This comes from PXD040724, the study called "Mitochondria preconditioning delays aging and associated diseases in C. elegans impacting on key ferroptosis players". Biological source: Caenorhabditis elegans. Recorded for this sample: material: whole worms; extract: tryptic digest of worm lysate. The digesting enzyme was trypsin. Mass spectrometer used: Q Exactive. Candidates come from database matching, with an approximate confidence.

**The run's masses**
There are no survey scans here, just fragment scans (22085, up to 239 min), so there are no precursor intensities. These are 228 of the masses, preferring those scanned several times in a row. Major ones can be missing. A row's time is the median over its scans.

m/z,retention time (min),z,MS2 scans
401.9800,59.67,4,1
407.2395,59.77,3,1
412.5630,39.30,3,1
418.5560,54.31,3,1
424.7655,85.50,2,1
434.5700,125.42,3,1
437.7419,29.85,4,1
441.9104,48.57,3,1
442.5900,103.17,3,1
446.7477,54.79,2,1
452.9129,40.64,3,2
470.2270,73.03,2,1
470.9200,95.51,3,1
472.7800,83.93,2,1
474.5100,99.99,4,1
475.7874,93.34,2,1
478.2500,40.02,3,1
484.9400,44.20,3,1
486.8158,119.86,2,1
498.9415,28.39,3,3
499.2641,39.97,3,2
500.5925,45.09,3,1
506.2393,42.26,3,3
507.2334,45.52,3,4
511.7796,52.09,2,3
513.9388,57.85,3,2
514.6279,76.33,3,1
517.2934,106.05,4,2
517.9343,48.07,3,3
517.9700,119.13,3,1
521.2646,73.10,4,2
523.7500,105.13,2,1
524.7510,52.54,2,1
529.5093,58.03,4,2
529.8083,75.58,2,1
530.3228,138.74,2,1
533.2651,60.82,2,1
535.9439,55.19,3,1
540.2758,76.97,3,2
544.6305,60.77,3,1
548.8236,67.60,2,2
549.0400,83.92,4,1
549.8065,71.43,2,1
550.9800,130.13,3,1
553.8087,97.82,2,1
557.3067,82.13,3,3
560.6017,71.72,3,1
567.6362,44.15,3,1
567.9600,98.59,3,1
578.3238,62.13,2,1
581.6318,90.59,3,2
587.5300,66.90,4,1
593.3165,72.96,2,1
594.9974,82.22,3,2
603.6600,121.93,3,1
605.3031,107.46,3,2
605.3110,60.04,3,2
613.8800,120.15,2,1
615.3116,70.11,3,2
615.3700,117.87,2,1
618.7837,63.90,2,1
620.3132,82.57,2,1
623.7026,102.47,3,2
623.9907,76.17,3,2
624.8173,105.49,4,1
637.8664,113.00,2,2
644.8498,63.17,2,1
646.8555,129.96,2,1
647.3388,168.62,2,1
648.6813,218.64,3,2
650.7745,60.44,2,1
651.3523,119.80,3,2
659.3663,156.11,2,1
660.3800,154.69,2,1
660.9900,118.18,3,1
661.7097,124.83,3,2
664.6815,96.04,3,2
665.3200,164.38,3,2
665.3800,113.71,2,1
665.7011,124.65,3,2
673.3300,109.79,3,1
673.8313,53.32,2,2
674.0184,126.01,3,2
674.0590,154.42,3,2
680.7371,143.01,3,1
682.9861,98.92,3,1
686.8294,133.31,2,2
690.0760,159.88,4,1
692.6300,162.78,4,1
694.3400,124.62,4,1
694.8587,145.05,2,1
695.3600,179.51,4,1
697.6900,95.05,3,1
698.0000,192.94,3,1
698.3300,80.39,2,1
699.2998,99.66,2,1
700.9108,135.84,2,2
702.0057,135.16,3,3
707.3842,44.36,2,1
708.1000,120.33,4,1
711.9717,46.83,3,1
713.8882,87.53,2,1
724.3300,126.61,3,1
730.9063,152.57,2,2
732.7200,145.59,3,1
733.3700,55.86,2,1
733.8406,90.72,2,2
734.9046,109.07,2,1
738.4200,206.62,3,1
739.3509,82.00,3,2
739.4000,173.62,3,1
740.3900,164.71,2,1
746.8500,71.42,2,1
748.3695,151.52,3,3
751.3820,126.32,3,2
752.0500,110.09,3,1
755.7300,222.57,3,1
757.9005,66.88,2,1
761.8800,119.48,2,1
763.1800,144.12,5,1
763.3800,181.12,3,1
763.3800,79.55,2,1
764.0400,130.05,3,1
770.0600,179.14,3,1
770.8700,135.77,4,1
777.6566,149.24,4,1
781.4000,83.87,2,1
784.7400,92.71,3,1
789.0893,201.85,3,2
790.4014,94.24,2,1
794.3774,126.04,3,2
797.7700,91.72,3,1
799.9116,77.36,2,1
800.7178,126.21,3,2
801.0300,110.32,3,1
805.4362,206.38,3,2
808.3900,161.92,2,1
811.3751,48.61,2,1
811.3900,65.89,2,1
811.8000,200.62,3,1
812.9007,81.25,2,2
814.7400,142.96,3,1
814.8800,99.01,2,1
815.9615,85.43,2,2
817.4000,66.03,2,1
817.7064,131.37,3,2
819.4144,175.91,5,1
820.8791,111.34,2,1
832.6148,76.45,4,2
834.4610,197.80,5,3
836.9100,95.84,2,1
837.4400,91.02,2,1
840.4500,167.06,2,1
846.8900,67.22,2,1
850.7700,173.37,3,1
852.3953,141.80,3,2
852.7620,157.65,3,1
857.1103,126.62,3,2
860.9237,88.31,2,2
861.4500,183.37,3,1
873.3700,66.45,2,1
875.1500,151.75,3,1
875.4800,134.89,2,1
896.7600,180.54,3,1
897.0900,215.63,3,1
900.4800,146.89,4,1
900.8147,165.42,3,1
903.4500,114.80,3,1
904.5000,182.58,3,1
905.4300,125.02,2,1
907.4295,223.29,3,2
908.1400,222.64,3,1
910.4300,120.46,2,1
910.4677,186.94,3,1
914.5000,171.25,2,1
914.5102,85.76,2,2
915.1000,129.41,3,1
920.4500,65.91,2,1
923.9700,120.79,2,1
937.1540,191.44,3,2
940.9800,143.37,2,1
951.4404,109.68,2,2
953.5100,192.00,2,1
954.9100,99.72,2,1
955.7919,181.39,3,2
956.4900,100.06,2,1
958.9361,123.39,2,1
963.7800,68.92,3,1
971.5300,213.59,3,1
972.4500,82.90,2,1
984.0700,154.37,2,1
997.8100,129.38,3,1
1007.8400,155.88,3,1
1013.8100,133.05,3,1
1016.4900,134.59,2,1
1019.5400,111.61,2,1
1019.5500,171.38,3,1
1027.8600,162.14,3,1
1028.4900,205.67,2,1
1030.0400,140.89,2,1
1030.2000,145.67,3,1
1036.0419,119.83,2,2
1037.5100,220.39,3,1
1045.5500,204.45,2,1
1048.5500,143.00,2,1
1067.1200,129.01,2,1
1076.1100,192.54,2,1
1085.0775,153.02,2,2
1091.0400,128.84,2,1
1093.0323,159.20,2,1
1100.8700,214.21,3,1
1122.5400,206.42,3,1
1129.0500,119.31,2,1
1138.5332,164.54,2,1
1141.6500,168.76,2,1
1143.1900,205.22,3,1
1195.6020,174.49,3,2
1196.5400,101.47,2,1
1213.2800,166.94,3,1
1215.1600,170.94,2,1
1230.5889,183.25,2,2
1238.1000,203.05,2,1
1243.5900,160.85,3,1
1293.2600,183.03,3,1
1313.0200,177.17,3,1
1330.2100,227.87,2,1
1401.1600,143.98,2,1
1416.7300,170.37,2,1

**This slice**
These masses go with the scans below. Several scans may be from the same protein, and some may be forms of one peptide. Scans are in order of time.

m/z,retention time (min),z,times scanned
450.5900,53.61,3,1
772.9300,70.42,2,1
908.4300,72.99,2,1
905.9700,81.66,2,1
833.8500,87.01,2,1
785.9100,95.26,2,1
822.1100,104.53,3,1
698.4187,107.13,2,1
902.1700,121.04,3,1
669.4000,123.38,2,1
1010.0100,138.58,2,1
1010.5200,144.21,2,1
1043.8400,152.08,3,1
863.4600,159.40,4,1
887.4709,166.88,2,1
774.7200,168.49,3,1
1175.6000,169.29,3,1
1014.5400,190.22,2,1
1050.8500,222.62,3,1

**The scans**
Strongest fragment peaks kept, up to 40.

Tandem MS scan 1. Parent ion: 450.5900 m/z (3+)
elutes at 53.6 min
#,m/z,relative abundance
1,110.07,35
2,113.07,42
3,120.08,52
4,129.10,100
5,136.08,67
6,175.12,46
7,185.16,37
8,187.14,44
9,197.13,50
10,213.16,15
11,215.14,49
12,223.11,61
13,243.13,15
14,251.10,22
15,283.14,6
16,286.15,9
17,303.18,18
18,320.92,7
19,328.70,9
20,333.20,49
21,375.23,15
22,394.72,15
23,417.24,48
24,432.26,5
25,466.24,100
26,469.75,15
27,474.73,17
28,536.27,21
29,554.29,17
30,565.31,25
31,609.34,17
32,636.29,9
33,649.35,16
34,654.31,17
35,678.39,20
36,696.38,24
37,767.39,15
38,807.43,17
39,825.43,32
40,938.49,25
Assignments: y1+ +R at 175.12, y3+ +TV at 375.23, y5+ +PH at 609.34, y6+ +S at 696.38, y7+ +E at 825.43, y8+ +I at 938.49, y8++ at 469.75, y11+++ +PTI at 417.24, b2+ +VP at 197.13, H immonium at 110.07
Candidate sequences:
1) VPTIIESPHTVR at M+1	confident, 99%
Protein: Hemicentin (him-4, G5EG33)

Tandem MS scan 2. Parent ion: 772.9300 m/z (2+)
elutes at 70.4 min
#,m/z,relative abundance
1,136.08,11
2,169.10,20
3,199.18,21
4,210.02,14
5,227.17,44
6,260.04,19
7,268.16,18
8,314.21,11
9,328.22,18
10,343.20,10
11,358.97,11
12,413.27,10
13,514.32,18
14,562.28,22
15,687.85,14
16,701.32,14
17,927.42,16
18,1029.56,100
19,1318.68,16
Assignments: y6+ at 562.28, y11+ at 1029.56, y14+ +TST at 1318.68, b2+ +II at 227.17, b3+ +T at 328.22, a2+ at 199.18, internal VLT at 314.21
Candidate sequences:
1) IITSTPGVLTPSSGSK	probable, 90%
Protein: Hemicentin (him-4, G5EG33)

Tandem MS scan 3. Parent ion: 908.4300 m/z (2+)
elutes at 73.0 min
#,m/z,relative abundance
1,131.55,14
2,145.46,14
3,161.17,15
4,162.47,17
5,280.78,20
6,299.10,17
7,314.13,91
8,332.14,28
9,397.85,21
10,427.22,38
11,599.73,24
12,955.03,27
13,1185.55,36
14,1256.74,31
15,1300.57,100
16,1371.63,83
Assignments: y11+ at 1185.55, y12+ +D at 1300.57, y13+ +A at 1371.63, b3+ +ETT at 332.14, b3-H2O+ at 314.13, b4-H2O+ at 427.22
Candidate sequences:
1) ETTLADGGTYTC(cam)IATNK	probable, 90%
Protein: Hemicentin (him-4, G5EG33)

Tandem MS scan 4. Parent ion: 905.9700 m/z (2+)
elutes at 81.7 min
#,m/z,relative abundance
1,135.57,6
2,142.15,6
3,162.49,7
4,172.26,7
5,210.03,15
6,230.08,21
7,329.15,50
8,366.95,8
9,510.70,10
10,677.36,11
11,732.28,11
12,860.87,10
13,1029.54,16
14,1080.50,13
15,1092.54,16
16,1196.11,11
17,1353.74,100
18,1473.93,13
Assignments: y9+ at 1029.54, y12+ +PQV at 1353.74, y12++ at 677.36, b2+ +ND at 230.08, b3+ +V at 329.15
Candidate sequences:
1) NDVQPQVAVNQPTIMR at M+1	probable, 85%
Protein: Hemicentin (him-4, G5EG33)

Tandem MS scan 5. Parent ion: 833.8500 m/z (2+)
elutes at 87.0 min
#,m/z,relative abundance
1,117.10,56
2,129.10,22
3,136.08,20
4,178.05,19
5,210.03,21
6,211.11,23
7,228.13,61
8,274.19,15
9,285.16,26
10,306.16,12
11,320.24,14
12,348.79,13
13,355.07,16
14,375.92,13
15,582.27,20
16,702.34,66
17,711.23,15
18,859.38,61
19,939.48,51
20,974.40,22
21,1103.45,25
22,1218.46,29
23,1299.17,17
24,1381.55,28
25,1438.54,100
Assignments: y2+ +MR at 306.16, y4+ +EF at 582.27, y6+ +NY at 859.38, y7+ +D at 974.40, y8+ +E at 1103.45, y9+ +D at 1218.46, y10+ +Y at 1381.55, y11+ +G at 1438.54, b2+ +VQ at 228.13, b3+ +G at 285.16, b2-NH3+ at 211.11, Y immonium at 136.08
Candidate sequences:
1) VQGYDEDNYEFMR at M+1	confident, 99%
Protein: Hemicentin (him-4, G5EG33)

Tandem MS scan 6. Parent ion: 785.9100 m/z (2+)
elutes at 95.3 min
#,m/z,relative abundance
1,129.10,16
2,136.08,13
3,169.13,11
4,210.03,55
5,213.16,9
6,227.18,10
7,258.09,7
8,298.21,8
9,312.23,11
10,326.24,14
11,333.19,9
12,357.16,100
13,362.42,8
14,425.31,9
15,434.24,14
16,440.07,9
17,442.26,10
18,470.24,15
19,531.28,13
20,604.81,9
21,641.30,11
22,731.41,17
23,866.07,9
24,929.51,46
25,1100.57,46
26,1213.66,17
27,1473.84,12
Assignments: y2+ +WK at 333.19, y3+ +T at 434.24, y6+ +PTV at 731.41, y8+ +PT at 929.51, y10+ +GN at 1100.57, y11+ +L at 1213.66, b2+ +C(cam)P at 258.09, b3+ +V at 357.16, b4+ +L at 470.24, b6+ +GN at 641.30, y1-H2O+ at 129.10, internal VL at 213.16
Candidate sequences:
1) C(cam)PVLGNPTPTVTWK at M+1	confident, 99%
Protein: Hemicentin (him-4, G5EG33)

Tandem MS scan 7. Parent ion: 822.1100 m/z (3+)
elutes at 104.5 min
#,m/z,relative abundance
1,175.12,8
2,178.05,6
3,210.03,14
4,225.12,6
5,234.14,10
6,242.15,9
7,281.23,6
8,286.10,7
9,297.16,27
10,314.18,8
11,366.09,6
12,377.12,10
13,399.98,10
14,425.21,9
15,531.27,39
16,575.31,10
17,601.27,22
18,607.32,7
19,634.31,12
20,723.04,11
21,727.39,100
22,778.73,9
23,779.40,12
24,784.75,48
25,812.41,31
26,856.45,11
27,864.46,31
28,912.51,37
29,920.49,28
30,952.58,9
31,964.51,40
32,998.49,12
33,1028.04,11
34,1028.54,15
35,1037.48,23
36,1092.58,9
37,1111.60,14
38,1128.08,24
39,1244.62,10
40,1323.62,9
Assignments: y1+ +R at 175.12, y4+ +PQM at 531.27, y6+ +PV at 727.39, y8+ +GK at 912.51, y10+ +AQ at 1111.60, y16++ at 920.49, y18++ +QS at 1028.04, b6-H2O+ at 607.32, internal PAQ at 297.16, internal QGK at 314.18, internal PAQQ at 425.21, y18++ isotope at 1028.54
Candidate sequences:
1) LPAQQSLTLQC(cam)LAQGKPVPQMR	probable, 90%
Protein: Hemicentin (him-4, G5EG33)

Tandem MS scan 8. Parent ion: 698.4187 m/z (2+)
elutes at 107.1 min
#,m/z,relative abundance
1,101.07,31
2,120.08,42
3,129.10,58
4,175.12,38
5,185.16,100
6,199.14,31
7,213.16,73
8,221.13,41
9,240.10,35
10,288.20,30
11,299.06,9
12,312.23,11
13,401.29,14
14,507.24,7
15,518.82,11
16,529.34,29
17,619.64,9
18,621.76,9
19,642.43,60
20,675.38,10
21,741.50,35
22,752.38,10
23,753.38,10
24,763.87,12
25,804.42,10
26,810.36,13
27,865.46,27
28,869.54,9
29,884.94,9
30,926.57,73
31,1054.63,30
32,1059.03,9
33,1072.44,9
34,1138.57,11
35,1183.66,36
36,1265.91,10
Assignments: y1+ +R at 175.12, y2+ +L at 288.20, y3+ +I at 401.29, y4+ +Q at 529.34, y5+ +L at 642.43, y6+ +V at 741.50, y7+ +Q at 869.54, y8+ +G at 926.57, y9+ +Q at 1054.63, y10+ +E at 1183.66, b2+ +IV at 213.16, a2+ at 185.16, Q immonium at 101.07
Candidate sequences:
1) IVEQGQVLQILR	confident, 99%
Protein: Hemicentin (him-4, G5EG33)

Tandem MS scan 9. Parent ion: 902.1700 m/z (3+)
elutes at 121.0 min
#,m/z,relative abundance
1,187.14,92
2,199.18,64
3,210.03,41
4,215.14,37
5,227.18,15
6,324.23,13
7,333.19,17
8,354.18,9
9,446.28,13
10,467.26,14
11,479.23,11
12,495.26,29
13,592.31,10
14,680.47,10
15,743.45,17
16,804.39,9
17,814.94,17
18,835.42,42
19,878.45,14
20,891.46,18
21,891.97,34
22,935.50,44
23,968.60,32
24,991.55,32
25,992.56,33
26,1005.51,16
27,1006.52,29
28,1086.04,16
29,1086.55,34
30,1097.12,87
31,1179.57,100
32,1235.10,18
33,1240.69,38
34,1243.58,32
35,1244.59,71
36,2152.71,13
Assignments: y2+ +WK at 333.19, y3+ +I at 446.28, y6+ +PTV at 743.45, y8+ +PK at 968.60, y11+ +TGN at 1240.69, y14++ +C(cam)Q(deam)V at 814.94, y16++ +LQ at 935.50, y19++ +PII at 1097.12, b2+ +LI at 227.18, b5-NH3+ at 495.26, b6-NH3+ at 592.31, a2+ at 199.18, internal PII at 324.23
Candidate sequences:
1) LIGNNPIILQC(cam)Q(deam)VTGNPKPTVIWK	likely, 70%
2) LIGNNPIILQ(deam)C(cam)QVTGNPKPTVIWK	unlikely, 10%
3) LIGNNPIILQC(cam)QVTGN(deam)PKPTVIWK	unlikely, 5%
Protein: Hemicentin (him-4, G5EG33)

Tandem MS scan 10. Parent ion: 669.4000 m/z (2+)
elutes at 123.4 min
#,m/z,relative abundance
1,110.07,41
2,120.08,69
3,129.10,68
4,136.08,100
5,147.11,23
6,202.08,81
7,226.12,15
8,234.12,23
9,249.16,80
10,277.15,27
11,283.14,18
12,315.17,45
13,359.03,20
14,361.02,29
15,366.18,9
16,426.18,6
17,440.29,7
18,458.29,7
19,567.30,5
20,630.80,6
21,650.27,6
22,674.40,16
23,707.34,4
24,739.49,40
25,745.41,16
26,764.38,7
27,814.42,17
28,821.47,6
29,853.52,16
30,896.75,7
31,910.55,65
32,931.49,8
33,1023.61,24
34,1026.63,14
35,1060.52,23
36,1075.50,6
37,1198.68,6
Assignments: y7+ at 739.49, y8+ +N at 853.52, y9+ +G at 910.55, y10+ +I at 1023.61, b2+ +SN at 202.08, b3+ +I at 315.17
Candidate sequences:
1) SNIIGNPLAIVAR	probable, 90%
Protein: Hemicentin (him-4, G5EG33)

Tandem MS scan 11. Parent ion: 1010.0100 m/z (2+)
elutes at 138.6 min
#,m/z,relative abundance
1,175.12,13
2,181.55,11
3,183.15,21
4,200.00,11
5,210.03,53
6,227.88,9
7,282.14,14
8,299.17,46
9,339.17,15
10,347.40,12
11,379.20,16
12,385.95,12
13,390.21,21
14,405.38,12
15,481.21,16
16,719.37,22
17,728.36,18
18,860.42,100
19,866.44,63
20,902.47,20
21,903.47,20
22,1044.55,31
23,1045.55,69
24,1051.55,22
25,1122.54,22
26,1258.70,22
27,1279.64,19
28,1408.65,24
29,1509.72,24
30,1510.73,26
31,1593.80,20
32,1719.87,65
Assignments: y1+ +R at 175.12, y3+ +NT at 390.21, y6+ +TLD at 719.37, y7+ +F at 866.44, y11+ at 1279.64, y12+ +E at 1408.65, y13+ +T at 1509.72, y15+ +PL at 1719.87, y15++ at 860.42, b3+ +QGL at 299.17, b3-NH3+ at 282.14, b4-NH3+ at 379.20, y13+ isotope at 1510.73
Candidate sequences:
1) QGLPLTENDAIFTLDNTR at M+1	probable, 90%
Protein: Hemicentin (him-4, G5EG33)

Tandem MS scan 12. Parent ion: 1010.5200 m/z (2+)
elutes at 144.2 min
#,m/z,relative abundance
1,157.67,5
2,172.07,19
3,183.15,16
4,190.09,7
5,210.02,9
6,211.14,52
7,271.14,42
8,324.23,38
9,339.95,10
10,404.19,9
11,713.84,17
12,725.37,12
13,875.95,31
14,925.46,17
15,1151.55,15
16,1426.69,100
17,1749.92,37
Assignments: y12+ at 1426.69, y12++ at 713.84, b2+ +NG at 172.07, b3+ +V at 271.14, internal PL-CO at 183.15, internal PL at 211.14, internal PLL at 324.23
Candidate sequences:
1) NGVPLLPSNNLIFSEDYK	possible, 60%
Protein: Hemicentin (him-4, G5EG33), if the peptide is right

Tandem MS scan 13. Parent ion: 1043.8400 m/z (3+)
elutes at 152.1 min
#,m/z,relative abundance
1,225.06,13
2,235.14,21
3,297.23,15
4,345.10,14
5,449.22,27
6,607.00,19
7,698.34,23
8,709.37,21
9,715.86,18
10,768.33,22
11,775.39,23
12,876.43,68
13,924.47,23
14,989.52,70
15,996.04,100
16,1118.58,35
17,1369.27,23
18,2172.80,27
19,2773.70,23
Assignments: y7+ at 775.39, y8+ +T at 876.43, y9+ +L at 989.52, y10+ +E at 1118.58, b3+ +VYW at 449.22, b5+ +LF at 709.37, a2+ at 235.14
Candidate sequences:
1) VYWLFDDKPLEPDSAAYELTNNGETLK at M+1	possible, 60%
Protein: Hemicentin (him-4, G5EG33), if the peptide is right

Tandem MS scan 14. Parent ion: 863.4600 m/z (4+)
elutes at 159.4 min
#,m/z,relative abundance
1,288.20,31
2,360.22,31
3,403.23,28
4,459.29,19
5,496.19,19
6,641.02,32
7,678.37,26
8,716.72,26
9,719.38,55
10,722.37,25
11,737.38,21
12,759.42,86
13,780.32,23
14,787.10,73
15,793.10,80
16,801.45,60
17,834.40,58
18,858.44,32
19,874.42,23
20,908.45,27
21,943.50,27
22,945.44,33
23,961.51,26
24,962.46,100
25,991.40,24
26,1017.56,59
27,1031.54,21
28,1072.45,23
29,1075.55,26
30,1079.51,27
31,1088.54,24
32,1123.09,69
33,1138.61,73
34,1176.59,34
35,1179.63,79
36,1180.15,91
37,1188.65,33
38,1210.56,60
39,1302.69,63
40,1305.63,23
Assignments: y4+ at 360.22, y5+ +V at 459.29, y7+ +EM at 719.38, y8+ +D at 834.40, y9+ +Q at 962.46, y10+ +L at 1075.55, y11+ +T at 1176.59, y12+ +E at 1305.63, b7+ at 801.45, b18+++ at 678.37, b21++ +LET at 1188.65, y9-NH3+ at 945.44, b11-NH3+ at 1138.61, b21-H2O++ at 1179.63, b21-NH3++ at 1180.15
Candidate sequences:
1) KPTLVFDPTGVTHQRLEILETLQDEMVAAAK	probable, 90%
Protein: Cytochrome c oxidase subunit 4 (CELE_F36A2.7, P90860)

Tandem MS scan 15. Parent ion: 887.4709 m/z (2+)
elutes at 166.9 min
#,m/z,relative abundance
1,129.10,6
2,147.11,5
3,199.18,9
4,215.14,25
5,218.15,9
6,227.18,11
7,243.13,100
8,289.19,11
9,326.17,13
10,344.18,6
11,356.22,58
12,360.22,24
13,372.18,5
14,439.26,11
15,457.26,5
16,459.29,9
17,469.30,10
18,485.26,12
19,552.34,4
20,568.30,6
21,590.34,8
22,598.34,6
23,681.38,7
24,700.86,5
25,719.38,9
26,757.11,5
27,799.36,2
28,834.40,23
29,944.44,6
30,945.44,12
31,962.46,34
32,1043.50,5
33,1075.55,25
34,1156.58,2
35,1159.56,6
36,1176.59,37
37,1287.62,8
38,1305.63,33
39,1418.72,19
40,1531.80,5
Against scan 14, the neutral mass is about 1676.88 Da lighter. Recurring here: scan 14's y4+, y5+, y7+, y8+, y9+, y10+, y11+ and y12+.
Assignments: y1+ +K at 147.11, y2+ +A at 218.15, y3+ +A at 289.19, y4+ +A at 360.22, y5+ +V at 459.29, y6+ +M at 590.34, y7+ +E at 719.38, y8+ +D at 834.40, y9+ +Q at 962.46, y10+ +L at 1075.55, y11+ +T at 1176.59, y12+ +E at 1305.63, y13+ +L at 1418.72, y14+ +I at 1531.80, b2+ +LE at 243.13, b3+ +I at 356.22, b4+ +L at 469.30, b5+ +E at 598.34, y1-H2O+ at 129.10, y9-H2O+ at 944.44, y9-NH3+ at 945.44, y11-NH3+ at 1159.56, y12-H2O+ at 1287.62, y13-H2O++ at 700.86, b6-H2O+ at 681.38, a2+ at 215.14, internal IL-CO at 199.18, internal IL at 227.18, internal LET-H2O at 326.17, internal LET at 344.18, internal ILET at 457.26, internal EILE at 485.26
Candidate sequences:
1) LEILETLQDEMVAAAK	confident, 99%
Protein: Cytochrome c oxidase subunit 4 (CELE_F36A2.7, P90860)

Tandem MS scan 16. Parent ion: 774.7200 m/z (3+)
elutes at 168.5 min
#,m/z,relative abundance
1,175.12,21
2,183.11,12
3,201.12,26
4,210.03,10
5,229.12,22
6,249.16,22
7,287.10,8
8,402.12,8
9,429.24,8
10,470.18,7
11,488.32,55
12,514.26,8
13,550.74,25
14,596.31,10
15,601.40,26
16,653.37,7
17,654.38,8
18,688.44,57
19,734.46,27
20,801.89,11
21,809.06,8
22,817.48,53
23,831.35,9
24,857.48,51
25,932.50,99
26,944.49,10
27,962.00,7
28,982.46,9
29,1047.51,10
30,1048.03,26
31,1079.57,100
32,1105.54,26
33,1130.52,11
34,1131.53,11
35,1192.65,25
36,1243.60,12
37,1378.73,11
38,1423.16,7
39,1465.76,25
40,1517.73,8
Assignments: y1+ +R at 175.12, y4+ +SLL at 488.32, y5+ +L at 601.40, y6+ +S at 688.44, y7+ +E at 817.48, y8+ +D at 932.50, y9+ +F at 1079.57, y10+ +L at 1192.65, y11+ +W at 1378.73, y12+ +S at 1465.76, y16++ at 962.00, y18++ +GN at 1047.51, b2+ +ID at 229.12, b10+ at 1130.52, b11+ +L at 1243.60, a2+ at 201.12, internal DGN at 287.10, internal DGND at 402.12, b10+ isotope at 1131.53
Candidate sequences:
1) IDGNDVDKSWLFDESLSLLR	probable, 90%
Protein: Hemicentin (him-4, G5EG33)

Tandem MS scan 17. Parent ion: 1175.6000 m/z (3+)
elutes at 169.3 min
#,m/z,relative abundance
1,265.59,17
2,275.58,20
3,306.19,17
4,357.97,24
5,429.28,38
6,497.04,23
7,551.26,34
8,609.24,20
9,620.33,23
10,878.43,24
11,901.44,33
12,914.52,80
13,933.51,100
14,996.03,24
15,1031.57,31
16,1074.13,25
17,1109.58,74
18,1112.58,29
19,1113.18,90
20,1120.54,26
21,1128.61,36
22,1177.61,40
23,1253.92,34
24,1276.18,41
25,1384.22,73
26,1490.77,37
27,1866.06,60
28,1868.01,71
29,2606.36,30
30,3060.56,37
Assignments: y4+ at 429.28, y9+ at 914.52, y11+ +VD at 1128.61, y17++ at 933.51, y19++ +PV at 1031.57, y28++ at 1490.77
Candidate sequences:
1) EGEEVTLGC(cam)PVSGFPVPQINWVVDGTVVEPGKK at M+1	possible, 60%
Protein: Hemicentin (him-4, G5EG33), if the peptide is right

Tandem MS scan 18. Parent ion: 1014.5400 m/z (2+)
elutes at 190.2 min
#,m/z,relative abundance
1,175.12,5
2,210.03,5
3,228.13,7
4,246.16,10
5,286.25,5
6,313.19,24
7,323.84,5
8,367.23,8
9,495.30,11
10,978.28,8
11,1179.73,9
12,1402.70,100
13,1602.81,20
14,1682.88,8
Assignments: y1+ +R at 175.12, y2+ +A at 246.16, y12+ at 1402.70, y14+ +SL at 1602.81, b3+ +ALQ at 313.19, b5-H2O+ at 495.30
Candidate sequences:
1) ALQISLPSSFIYVFTDAR	probable, 90%
Protein: Hemicentin (him-4, G5EG33)

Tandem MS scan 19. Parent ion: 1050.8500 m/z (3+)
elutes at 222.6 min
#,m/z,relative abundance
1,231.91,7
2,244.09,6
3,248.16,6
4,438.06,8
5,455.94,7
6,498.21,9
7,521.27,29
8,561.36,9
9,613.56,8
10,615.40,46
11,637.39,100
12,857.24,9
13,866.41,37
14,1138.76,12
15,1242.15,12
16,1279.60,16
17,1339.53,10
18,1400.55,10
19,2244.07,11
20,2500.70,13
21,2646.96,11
Assignments: y2+ +TK at 248.16, y4+ +SW at 521.27, y7+ +MDV at 866.41, y11+ at 1279.60, b5-H2O+ at 498.21
Candidate sequences:
1) EGDTITLTC(cam)PIKLAEDIADQVMDVSWTK at M+1	possible, 60%
Protein: Hemicentin (him-4, G5EG33), if the peptide is right

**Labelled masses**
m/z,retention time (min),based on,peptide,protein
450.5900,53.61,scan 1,VPTIIESPHTVR at M+1,him-4
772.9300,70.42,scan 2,IITSTPGVLTPSSGSK,him-4
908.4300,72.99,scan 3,ETTLADGGTYTC(cam)IATNK,him-4
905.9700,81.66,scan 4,NDVQPQVAVNQPTIMR at M+1,him-4
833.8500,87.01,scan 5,VQGYDEDNYEFMR at M+1,him-4
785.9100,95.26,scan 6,C(cam)PVLGNPTPTVTWK at M+1,him-4
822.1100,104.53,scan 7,LPAQQSLTLQC(cam)LAQGKPVPQMR,him-4
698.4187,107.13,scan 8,IVEQGQVLQILR,him-4
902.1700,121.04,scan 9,LIGNNPIILQC(cam)Q(deam)VTGNPKPTVIWK (site uncertain),him-4
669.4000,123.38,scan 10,SNIIGNPLAIVAR,him-4
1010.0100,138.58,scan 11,QGLPLTENDAIFTLDNTR at M+1,him-4
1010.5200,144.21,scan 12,NGVPLLPSNNLIFSEDYK (uncertain),"him-4, if the peptide is right"
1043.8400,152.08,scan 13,VYWLFDDKPLEPDSAAYELTNNGETLK at M+1 (uncertain),"him-4, if the peptide is right"
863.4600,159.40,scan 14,KPTLVFDPTGVTHQRLEILETLQDEMVAAAK,Cytochrome c oxidase subunit 4 (P90860)
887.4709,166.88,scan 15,LEILETLQDEMVAAAK,Cytochrome c oxidase subunit 4 (P90860)
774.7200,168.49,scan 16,IDGNDVDKSWLFDESLSLLR,him-4
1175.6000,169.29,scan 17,EGEEVTLGC(cam)PVSGFPVPQINWVVDGTVVEPGKK at M+1 (uncertain),"him-4, if the peptide is right"
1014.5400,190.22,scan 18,ALQISLPSSFIYVFTDAR,him-4
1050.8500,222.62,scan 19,EGDTITLTC(cam)PIKLAEDIADQVMDVSWTK at M+1 (uncertain),"him-4, if the peptide is right"

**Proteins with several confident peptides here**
- Scans 1, 2, 3, 4, 5, 6, 7, 8, 9, 10, 11, 16 and 18: 13 peptides of Hemicentin (him-4, G5EG33). These scans cover residues 124-141, 404-416, 792-803, 1749-1792, 1862-1879, 3185-3201, 3412-3425, 3578-3590, 3773-3788, 3816-3827, 3964-3985 and 4138-4153 of its 5198 residues. Scans 12, 13, 17 and 19 may belong here too.
- Scans 14 and 15: 2 peptides of Cytochrome c oxidase subunit 4 (CELE_F36A2.7, P90860). These scans cover residues 132-162 of its 167 residues.